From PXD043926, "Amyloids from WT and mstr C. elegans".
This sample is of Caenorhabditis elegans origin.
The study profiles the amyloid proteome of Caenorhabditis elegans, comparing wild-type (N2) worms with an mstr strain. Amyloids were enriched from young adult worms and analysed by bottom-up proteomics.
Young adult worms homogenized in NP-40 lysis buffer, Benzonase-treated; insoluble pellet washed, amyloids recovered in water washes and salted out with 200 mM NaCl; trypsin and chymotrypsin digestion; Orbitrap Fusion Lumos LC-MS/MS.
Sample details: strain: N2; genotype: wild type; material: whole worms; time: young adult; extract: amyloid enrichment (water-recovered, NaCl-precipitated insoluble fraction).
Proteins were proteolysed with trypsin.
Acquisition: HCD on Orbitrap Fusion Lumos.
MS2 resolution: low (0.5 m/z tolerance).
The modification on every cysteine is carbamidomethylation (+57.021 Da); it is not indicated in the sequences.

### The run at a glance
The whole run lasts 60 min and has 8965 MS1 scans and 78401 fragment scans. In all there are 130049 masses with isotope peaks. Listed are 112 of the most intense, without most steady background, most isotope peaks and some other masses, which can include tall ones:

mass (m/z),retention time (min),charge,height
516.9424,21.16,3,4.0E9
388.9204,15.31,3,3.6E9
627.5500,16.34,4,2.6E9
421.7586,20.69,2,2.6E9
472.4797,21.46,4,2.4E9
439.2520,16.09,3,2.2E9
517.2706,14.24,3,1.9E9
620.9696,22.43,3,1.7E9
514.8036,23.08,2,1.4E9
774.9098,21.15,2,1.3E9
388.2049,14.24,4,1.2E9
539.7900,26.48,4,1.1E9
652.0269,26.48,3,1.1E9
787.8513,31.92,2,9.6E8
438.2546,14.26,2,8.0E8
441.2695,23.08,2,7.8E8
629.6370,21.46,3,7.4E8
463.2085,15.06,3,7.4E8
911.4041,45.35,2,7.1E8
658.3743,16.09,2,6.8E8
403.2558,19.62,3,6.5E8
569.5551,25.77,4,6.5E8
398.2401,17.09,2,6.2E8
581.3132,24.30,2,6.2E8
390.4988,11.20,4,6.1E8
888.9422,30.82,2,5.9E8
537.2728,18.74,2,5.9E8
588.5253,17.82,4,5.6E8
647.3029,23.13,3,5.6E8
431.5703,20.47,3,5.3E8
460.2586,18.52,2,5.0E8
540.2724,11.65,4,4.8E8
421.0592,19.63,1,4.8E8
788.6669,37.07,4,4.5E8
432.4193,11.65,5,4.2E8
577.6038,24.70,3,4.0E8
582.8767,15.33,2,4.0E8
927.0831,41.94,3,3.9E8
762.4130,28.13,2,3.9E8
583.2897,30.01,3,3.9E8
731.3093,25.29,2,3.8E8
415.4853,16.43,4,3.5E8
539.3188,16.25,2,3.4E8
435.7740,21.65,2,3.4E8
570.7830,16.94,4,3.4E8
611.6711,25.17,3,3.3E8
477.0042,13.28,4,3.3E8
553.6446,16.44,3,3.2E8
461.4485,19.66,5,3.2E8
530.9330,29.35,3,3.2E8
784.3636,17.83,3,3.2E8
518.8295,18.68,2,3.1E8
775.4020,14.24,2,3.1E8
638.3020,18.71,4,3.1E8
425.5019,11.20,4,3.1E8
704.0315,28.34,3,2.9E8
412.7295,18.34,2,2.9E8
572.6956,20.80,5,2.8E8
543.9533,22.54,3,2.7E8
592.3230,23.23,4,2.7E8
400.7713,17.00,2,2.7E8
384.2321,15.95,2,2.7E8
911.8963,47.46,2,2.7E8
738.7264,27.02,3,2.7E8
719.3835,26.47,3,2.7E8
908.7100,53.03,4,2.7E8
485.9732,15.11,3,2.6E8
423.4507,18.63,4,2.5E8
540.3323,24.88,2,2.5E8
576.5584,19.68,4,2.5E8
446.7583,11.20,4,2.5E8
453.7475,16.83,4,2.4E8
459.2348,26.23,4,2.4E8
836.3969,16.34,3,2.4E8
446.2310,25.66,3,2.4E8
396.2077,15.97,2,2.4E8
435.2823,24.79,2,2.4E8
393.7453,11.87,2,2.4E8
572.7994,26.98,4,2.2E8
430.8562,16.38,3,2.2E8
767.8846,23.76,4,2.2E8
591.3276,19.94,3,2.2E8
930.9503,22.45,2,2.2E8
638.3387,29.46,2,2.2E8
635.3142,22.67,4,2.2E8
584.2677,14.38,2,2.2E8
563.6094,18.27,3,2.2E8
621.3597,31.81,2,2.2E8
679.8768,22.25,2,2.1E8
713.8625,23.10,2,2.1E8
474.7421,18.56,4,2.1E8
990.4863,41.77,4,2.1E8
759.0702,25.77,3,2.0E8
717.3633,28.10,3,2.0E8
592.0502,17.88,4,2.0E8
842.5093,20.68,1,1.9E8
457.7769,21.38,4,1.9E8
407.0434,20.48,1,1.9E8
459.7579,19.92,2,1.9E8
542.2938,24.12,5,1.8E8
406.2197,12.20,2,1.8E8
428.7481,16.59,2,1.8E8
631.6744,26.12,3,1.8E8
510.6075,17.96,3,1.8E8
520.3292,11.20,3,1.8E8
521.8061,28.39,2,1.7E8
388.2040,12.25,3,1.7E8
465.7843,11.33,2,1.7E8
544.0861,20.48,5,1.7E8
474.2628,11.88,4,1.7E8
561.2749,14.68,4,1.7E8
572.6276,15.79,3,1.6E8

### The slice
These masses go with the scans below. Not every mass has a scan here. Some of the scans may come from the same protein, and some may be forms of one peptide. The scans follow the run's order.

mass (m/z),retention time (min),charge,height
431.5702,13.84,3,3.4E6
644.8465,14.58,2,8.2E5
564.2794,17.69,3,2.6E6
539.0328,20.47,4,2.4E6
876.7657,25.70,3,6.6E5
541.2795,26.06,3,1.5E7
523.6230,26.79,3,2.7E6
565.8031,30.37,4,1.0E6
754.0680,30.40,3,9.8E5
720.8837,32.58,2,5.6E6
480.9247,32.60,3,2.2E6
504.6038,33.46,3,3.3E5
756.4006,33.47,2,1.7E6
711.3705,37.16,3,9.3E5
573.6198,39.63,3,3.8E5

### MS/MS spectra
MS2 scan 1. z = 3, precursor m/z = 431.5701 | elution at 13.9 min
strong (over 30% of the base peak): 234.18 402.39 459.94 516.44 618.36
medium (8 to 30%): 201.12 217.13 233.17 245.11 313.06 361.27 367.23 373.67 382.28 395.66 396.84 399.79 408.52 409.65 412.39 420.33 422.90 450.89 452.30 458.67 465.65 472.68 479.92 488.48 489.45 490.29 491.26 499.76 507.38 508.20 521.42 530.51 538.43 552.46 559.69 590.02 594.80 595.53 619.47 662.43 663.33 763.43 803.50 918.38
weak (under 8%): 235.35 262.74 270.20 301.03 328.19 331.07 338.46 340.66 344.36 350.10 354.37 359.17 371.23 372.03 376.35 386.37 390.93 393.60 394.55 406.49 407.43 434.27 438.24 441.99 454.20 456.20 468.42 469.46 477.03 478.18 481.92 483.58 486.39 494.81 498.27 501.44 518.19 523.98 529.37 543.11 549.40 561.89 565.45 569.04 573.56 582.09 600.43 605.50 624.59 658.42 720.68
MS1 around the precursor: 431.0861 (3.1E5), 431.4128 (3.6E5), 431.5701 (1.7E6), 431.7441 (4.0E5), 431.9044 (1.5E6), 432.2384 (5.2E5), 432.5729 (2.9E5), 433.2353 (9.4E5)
Best hit: NFIDGKESVRK (confidence 99%)
Explained peaks:
a2: 234.18
b2-NH3 or y4²⁺: 245.11
y6²⁺: 373.67
y3: 402.39
y8²⁺: 459.94
y4: 489.45
y9²⁺: 516.44
y10²⁺: 590.02
y5: 618.36
y7: 803.50
y8: 918.38

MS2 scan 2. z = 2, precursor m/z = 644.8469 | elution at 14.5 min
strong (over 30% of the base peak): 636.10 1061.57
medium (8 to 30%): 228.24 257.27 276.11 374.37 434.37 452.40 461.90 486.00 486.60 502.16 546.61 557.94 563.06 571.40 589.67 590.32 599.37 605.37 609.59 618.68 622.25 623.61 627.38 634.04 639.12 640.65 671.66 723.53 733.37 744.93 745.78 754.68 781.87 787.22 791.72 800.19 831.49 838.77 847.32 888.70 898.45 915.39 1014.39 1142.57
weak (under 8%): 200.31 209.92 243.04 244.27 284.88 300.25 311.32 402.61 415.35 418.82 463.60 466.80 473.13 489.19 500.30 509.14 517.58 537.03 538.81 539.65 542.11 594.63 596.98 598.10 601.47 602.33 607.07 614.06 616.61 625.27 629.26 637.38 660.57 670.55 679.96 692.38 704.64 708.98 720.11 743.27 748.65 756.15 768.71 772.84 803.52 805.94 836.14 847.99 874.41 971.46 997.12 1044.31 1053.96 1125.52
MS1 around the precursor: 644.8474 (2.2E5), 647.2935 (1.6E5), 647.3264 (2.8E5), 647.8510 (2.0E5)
Best hit: QVTISRDDVQK (confidence 98%)
Explained peaks:
b2: 228.24
y3: 374.37
y4: 489.19
precursor-H2O²⁺: 636.10
y6-NH3: 743.27
y7: 847.32
b8-NH3: 898.45
b8: 915.39
b9: 1014.39
y9: 1061.57
b10-NH3: 1125.52
b10: 1142.57

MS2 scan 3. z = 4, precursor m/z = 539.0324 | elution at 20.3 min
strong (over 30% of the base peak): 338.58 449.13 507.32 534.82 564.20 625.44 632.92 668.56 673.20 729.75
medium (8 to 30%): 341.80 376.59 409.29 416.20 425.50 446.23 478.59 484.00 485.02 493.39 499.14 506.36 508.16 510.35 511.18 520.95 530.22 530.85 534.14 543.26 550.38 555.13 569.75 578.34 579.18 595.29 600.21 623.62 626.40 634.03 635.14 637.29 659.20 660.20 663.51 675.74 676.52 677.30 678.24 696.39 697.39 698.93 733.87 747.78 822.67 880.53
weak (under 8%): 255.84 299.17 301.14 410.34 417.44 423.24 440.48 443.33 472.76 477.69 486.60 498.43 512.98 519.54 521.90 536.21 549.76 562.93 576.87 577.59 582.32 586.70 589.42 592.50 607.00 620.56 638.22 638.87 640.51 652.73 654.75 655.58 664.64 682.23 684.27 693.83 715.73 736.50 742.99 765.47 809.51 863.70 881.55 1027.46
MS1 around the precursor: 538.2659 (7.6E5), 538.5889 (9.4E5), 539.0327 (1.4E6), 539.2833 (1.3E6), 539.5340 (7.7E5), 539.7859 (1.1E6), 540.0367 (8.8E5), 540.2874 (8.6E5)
Best hit: KRHEMPPHIFAIADTAYR (confidence 99%)
Explained peaks:
b5²⁺: 341.80
y3: 409.29
y3 M+1: 410.34
b11³⁺: 449.13
b8²⁺: 507.32
y4: 510.35
y4 M+1: 511.18
precursor-H2O⁴⁺: 534.82
b9²⁺: 564.20
y5: 625.44
y5 M+1: 626.40
b11²⁺: 673.20
y6: 696.39
y6 M+1: 697.39
b12²⁺: 729.75
y13²⁺: 736.50
y7: 809.51
b14²⁺: 822.67
y8: 880.53
y8 M+1: 881.55

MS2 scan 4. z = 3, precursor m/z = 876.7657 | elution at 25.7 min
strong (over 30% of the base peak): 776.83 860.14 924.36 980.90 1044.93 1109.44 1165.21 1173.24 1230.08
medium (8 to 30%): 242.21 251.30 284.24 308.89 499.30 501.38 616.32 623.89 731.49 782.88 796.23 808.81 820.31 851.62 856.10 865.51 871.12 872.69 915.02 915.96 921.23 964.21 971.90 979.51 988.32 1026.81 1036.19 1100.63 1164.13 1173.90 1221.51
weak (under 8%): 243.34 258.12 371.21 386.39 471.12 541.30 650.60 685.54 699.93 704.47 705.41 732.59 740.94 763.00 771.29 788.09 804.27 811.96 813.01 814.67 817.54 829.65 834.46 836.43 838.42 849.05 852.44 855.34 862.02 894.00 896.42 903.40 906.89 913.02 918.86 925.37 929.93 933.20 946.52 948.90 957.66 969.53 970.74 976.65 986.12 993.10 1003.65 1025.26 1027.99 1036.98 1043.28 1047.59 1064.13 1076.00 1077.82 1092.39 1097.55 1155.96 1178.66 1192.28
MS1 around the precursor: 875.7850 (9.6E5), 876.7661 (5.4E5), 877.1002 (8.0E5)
Best hit: AVIQEQLQQESENSAELDDIRGR (confidence 99%)
Explained peaks:
y4²⁺: 251.30
b3: 284.24
y5²⁺: 308.89
y4: 501.38
b5: 541.30
y5: 616.32
y6: 731.49
y6 M+1: 732.59
y14²⁺: 796.23
y15²⁺: 860.14
precursor-H2O³⁺: 871.12
y16-H2O²⁺: 915.02
y16²⁺: 924.36
y17²⁺: 980.90
y18²⁺: 1044.93
y19²⁺: 1109.44
y20-H2O²⁺: 1164.13
y20²⁺: 1173.24
y21²⁺: 1230.08

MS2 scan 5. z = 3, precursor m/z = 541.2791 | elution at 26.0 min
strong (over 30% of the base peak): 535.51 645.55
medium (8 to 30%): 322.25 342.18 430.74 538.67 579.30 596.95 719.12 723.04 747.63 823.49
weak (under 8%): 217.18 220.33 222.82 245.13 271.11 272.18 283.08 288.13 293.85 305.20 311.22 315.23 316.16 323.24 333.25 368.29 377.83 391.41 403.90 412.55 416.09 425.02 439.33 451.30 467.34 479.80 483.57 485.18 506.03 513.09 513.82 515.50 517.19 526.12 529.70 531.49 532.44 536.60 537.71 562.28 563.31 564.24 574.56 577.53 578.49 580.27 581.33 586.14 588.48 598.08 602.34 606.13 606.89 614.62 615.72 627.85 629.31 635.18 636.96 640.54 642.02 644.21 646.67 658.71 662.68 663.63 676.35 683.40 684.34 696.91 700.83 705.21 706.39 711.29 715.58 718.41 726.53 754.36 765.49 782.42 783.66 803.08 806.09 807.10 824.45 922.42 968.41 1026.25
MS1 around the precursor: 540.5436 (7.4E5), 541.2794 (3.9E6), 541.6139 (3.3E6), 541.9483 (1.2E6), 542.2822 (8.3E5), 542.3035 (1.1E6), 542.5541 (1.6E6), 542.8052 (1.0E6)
Best hit: QGFPNRVPFQEFR (confidence 99%)
Explained peaks:
b3-H2O: 315.23
b3-NH3: 316.16
y2: 322.25
b3: 333.25
y10³⁺: 430.74
y3: 451.30
precursor-H2O³⁺: 535.51
y4: 579.30
y4 M+1: 580.27
y9²⁺: 596.95
y10²⁺: 645.55
b6-NH3: 683.40
b6-NH3 M+1: 684.34
y11²⁺: 719.12
y5: 726.53
y12²⁺: 747.63
b7-NH3: 782.42
y6: 823.49
y6 M+1: 824.45

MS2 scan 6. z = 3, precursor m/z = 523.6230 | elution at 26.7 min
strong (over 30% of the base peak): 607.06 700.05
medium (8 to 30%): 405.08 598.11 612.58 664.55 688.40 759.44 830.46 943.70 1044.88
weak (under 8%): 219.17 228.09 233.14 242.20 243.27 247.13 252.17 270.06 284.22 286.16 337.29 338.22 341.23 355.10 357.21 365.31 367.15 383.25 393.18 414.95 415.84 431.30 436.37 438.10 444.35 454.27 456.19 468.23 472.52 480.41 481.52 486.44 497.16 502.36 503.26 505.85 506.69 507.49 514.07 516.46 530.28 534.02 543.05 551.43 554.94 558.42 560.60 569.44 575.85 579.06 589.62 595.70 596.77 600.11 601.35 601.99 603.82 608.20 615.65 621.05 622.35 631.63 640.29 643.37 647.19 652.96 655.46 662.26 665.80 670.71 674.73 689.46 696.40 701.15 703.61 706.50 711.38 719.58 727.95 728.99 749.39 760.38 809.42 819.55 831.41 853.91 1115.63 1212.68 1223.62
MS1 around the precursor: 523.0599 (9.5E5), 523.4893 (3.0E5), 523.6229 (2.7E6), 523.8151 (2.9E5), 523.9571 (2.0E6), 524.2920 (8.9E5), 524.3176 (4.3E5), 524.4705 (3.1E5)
Best hit: AVADPATLAAWAQRK (confidence 99%)
Explained peaks:
b3: 242.20
y2-NH3: 286.16
b4: 357.21
y11³⁺: 405.08
y7²⁺: 415.84
y3: 431.30
y4: 502.36
y4 M+1: 503.26
y10²⁺: 558.42
y11-H2O²⁺: 598.11
y11²⁺: 607.06
y12²⁺: 664.55
y5: 688.40
y5 M+1: 689.46
y13²⁺: 700.05
y14²⁺: 749.39
y6: 759.44
y6 M+1: 760.38
y7: 830.46
y7 M+1: 831.41
y8: 943.70
y10: 1115.63
y11: 1212.68

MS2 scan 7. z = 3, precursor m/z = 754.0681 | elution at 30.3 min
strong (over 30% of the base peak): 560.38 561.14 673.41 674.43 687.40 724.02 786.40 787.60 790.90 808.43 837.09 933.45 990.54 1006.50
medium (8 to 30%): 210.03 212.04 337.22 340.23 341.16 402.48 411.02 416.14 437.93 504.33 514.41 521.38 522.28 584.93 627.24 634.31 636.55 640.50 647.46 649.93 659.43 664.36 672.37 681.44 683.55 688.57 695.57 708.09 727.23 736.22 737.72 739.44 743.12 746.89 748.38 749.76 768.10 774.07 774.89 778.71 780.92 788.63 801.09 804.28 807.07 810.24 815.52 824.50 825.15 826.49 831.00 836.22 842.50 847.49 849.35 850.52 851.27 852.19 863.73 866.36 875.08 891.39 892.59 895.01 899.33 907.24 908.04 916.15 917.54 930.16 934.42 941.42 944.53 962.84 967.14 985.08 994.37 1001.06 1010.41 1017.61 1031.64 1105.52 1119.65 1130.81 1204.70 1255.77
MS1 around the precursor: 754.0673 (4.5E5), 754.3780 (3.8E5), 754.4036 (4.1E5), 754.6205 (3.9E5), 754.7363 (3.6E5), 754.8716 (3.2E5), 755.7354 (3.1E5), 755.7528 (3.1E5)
Best hit: KLCWVPDQNEGFLIGSIKR (confidence 99%)
Explained peaks:
y3: 416.14
b8²⁺: 514.41
y5 or y10²⁺: 560.38
b11²⁺: 664.36
y6: 673.41
y6 M+1: 674.43
y12²⁺: 681.44
b5: 687.40
b5 M+1: 688.57
b12²⁺: 737.72
y7: 786.40
y14²⁺: 787.60
y15²⁺: 837.09
b7: 899.33
y16²⁺: 930.16
y8: 933.45
y8 M+1: 934.42
y9: 990.54
b8-NH3 or y17²⁺: 1010.41
y10: 1119.65

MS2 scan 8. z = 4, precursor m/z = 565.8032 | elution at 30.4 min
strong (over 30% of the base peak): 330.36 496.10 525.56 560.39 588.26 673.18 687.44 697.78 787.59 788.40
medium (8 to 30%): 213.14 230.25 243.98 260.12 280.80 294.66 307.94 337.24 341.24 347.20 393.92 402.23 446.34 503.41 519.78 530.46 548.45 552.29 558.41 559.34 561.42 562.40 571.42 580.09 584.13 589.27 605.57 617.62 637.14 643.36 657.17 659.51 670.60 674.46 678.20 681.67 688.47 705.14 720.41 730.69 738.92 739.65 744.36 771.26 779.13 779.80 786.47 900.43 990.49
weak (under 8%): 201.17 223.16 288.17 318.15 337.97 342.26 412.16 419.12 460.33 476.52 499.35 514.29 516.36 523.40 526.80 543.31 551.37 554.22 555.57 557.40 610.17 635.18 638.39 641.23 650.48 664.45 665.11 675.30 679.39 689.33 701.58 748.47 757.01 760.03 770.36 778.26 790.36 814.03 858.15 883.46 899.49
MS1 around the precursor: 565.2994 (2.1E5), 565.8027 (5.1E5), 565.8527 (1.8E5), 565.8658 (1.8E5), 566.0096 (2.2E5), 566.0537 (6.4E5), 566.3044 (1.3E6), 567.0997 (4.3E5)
Same neutral mass as scan 7, in a different charge state and at about the same time. Shared peaks include scan 7's b5, b7, b11²⁺, y6, y7, y9, y12²⁺ and y14²⁺.
Best hit: KLCWVPDQNEGFLIGSIKR (confidence 99%)
Explained peaks:
y5²⁺: 280.80
b4²⁺: 294.66
y7²⁺: 393.92
b3: 402.23
y9²⁺: 496.10
y4: 503.41
y14³⁺: 525.56
y5-NH3: 543.31
y5 or y10²⁺: 560.39
b9²⁺: 571.42
b4: 588.26
b4 M+1: 589.27
y11²⁺: 617.62
b11²⁺: 664.45
y6: 673.18
y12²⁺: 681.67
b5: 687.44
b5 M+1: 688.47
y13²⁺: 738.92
y7: 786.47
y14²⁺: 787.59
b7: 899.49
y9: 990.49

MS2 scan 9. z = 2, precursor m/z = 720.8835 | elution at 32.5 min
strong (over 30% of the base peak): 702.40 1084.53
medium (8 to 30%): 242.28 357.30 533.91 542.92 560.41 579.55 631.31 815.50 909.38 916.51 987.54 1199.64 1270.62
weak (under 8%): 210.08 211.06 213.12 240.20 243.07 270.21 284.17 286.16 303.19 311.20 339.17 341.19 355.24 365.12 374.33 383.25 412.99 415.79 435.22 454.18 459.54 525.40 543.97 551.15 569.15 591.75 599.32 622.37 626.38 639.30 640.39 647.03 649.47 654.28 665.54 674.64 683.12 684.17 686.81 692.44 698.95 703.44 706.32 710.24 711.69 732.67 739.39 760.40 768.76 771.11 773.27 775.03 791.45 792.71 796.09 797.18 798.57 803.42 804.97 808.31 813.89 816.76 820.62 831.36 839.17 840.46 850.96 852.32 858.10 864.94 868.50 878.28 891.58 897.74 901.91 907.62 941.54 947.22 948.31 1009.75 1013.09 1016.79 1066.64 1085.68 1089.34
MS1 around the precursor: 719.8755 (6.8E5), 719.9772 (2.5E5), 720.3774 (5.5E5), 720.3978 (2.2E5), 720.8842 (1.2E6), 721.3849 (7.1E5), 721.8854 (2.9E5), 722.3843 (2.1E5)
Compared with scan 6, this peptide measures about 128.09 Da lighter. Recurring here: that scan's b3 and b4. Moved by the same mass: scan 6's y3 to 303.19 (y2 here), y4 to 374.33 (y3 here), y5 to 560.41 (y4 here), y6 to 631.31 (y5 here), y7 to 702.40 (y6 here).
Best hit: AVADPATLAAWAQR (confidence 99%)
Explained peaks:
b3: 242.28
y2-NH3: 286.16
y2: 303.19
b4-H2O: 339.17
b4: 357.30
y3: 374.33
b5: 454.18
b6: 525.40
y10-H2O²⁺: 533.91
y10²⁺: 542.92
y4: 560.41
b7: 626.38
y5: 631.31
y6: 702.40
y6 M+1: 703.44
b8: 739.39
y7: 815.50
y8: 916.51
y9: 987.54
y10-H2O: 1066.64
y10: 1084.53
y10 M+1: 1085.68
y11: 1199.64
y12: 1270.62

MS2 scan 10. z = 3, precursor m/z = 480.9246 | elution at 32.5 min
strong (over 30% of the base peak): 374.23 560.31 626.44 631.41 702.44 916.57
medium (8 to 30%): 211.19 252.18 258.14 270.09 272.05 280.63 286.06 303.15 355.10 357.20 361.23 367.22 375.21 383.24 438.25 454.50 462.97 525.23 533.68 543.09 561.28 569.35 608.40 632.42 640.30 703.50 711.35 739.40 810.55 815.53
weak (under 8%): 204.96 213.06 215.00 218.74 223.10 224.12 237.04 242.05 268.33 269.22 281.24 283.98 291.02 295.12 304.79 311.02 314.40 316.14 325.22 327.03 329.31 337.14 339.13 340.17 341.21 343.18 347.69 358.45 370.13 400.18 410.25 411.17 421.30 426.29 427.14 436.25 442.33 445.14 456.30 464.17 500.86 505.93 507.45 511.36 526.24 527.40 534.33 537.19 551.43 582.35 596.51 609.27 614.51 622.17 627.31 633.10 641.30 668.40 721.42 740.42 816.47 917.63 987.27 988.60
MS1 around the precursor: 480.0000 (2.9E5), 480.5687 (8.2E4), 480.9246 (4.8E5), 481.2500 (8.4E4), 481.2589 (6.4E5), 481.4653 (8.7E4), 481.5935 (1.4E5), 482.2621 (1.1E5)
The same neutral mass as scan 9, at another charge and at about the same time. Shared peaks include scan 9's y2, y3, y4, y5, y6, y7, y8 and y10²⁺.
Best hit: AVADPATLAAWAQR (confidence 99%)
Explained peaks:
y2: 303.15
b4: 357.20
b8-H2O²⁺: 361.23
y3: 374.23
y3 M+1: 375.21
b5-H2O: 436.25
b6: 525.23
b6 M+1: 526.24
y10²⁺: 543.09
y4: 560.31
y4 M+1: 561.28
b7-H2O: 608.40
b7-H2O M+1: 609.27
b7: 626.44
b7 M+1: 627.31
y5: 631.41
y5 M+1: 632.42
y6: 702.44
y6 M+1: 703.50
b8: 739.40
b8 M+1: 740.42
b9: 810.55
y7: 815.53
y7 M+1: 816.47
y8: 916.57
y8 M+1: 917.63

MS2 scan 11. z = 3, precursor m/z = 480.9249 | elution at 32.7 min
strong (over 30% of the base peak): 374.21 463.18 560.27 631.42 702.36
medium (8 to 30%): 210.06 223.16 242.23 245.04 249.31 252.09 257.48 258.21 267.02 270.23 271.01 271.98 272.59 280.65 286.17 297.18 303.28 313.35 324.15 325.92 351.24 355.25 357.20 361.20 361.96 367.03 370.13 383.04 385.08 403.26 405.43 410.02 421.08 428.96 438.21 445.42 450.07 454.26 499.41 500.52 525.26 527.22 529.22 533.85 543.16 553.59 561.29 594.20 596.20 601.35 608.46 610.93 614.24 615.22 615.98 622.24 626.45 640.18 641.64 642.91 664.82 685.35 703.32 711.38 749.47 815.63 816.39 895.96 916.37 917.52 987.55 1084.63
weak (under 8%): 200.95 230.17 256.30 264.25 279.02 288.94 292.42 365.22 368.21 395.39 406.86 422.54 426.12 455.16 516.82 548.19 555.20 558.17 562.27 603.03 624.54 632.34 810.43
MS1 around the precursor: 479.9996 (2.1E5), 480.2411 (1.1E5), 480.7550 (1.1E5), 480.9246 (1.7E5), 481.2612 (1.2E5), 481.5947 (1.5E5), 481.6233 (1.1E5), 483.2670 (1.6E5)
Same neutral mass as scan 9, at another charge and at about the same time. Shared peaks include that scan's b6, y2, y3, y4, y5, y6, y9 and y10.
Best hit: AVADPATLAAWAQR (confidence 99%)
Explained peaks:
b3: 242.23
y2-NH3: 286.17
y2: 303.28
b4: 357.20
b8²⁺: 370.13
y3: 374.21
b5: 454.26
b6: 525.26
y4: 560.27
y4 M+1: 561.29
y5: 631.42
y5 M+1: 632.34
y13²⁺ or y6-NH3: 685.35
y6: 702.36
y6 M+1: 703.32
b9: 810.43
y9: 987.55
y10: 1084.63

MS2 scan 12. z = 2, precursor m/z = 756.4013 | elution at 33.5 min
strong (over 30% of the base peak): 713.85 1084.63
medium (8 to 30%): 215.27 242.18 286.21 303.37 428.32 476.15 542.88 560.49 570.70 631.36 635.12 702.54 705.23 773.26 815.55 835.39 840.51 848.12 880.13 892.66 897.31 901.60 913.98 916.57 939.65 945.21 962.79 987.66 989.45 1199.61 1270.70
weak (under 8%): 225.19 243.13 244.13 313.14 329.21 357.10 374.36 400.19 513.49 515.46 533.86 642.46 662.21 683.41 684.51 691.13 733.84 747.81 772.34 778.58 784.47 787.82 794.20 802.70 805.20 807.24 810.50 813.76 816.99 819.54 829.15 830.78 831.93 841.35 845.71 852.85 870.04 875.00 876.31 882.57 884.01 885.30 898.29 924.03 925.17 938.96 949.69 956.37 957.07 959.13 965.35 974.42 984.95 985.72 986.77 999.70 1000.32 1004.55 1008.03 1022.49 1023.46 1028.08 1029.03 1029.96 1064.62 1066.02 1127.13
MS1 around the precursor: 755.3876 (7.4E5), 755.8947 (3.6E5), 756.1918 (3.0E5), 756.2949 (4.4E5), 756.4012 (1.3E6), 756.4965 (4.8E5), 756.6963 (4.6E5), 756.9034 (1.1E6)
Compared with scan 11, this peptide measures about 71.04 Da heavier. The peaks in common include that scan's y2, y3, y4, y5, y6, y9 and y10. Shifted by that mass: that scan's b4 to 428.32 (b5 here).
Best hit: AAVADPATLAAWAQR (confidence 99%)
Explained peaks:
b3: 242.18
y2-NH3: 286.21
y2: 303.37
y3: 374.36
a5: 400.19
b5: 428.32
y10²⁺: 542.88
y4: 560.49
y5: 631.36
y6-H2O: 684.51
y6: 702.54
b9: 810.50
y7: 815.55
y8: 916.57
y9: 987.66
y10: 1084.63
y11: 1199.61
y12: 1270.70

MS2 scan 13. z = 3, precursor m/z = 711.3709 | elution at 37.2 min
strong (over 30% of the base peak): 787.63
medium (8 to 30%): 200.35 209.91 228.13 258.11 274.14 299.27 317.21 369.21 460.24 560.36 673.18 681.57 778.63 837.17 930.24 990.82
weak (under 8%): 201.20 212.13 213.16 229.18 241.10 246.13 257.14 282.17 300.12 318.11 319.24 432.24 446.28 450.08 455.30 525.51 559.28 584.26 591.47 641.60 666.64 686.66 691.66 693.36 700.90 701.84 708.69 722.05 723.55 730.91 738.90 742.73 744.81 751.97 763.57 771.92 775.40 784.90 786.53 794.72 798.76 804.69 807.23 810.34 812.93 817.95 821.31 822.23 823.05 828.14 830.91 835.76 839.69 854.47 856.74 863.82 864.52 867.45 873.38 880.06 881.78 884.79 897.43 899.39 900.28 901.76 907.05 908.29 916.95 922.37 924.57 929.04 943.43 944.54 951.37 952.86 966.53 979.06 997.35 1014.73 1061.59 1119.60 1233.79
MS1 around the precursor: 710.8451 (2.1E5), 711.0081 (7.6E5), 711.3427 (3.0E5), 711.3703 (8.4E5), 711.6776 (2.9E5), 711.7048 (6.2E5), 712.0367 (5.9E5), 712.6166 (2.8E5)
Compared with scan 7, this peptide measures about 128.09 Da lighter. Recurring here: scan 7's y7, y9, y10, y12²⁺, y14²⁺, y15²⁺ and y16²⁺. Moved by the same mass: that scan's b5 to 559.28 (b4 here).
Best hit: LCWVPDQNEGFLIGSIKR (confidence 99%)
Explained peaks:
a2: 246.13
b2: 274.14
a3: 432.24
b3: 460.24
b4: 559.28
y5: 560.36
y12²⁺: 681.57
y13²⁺: 738.90
y14-H2O²⁺ or b13-NH3²⁺: 778.63
y7: 786.53
y14²⁺: 787.63
y15²⁺: 837.17
b7: 899.39
y16²⁺: 930.24
y9: 990.82
y10: 1119.60
y11: 1233.79

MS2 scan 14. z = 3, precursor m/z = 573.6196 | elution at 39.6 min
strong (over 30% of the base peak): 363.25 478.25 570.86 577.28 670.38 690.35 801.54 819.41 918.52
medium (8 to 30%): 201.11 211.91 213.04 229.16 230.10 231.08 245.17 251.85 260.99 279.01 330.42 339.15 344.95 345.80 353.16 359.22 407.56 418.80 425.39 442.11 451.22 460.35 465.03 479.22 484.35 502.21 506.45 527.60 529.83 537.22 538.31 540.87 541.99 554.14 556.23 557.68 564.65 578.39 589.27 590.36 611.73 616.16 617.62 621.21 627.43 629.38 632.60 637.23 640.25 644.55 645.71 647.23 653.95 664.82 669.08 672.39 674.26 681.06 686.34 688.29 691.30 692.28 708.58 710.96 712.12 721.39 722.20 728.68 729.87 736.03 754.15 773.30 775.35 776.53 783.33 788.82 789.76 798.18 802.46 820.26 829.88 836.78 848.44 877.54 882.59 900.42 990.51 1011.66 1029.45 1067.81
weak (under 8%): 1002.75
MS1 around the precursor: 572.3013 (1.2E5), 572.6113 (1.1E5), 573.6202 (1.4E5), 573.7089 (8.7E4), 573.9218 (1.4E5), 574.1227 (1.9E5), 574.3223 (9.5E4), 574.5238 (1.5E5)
Best hit: ETNDEVLVELVDTSR (confidence 99%)
Explained peaks:
y2-NH3: 245.17
y3: 363.25
y4: 478.25
y4 M+1: 479.22
y5: 577.28
y5 M+1: 578.39
b5: 589.27
b5 M+1: 590.36
y6-H2O: 672.39
b6: 688.29
y6: 690.35
y6 M+1: 691.30
y7: 819.41
y7 M+1: 820.26
b8: 900.42
y8: 918.52
b9: 1029.45

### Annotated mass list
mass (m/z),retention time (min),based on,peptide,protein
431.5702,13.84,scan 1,NFIDGKESVRK,nmy-1
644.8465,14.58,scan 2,QVTISRDDVQK,nmy-1
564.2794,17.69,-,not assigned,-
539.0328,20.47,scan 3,KRHEMPPHIFAIADTAYR,nmy-1
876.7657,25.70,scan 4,AVIQEQLQQESENSAELDDIRGR,nmy-1
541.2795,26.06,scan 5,QGFPNRVPFQEFR,nmy-1
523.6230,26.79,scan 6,AVADPATLAAWAQRK,nmy-1
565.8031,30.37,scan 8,KLCWVPDQNEGFLIGSIKR,nmy-1
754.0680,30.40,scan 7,KLCWVPDQNEGFLIGSIKR,nmy-1
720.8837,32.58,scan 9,AVADPATLAAWAQR,nmy-1
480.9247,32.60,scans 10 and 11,AVADPATLAAWAQR,nmy-1
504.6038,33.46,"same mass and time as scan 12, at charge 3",AAVADPATLAAWAQR,nmy-1
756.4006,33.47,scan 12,AAVADPATLAAWAQR,nmy-1
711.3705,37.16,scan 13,LCWVPDQNEGFLIGSIKR,nmy-1
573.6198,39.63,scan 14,ETNDEVLVELVDTSR,nmy-1

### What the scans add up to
- Scans 1, 2, 3, 4, 5, 6, 7, 8, 9, 10, 11, 12, 13 and 14: 11 peptides of Myosin-11 (nmy-1, Q20641). These scans cover residues 12-71, 139-156, 712-724, 738-748 and 889-911 of its 1963 residues.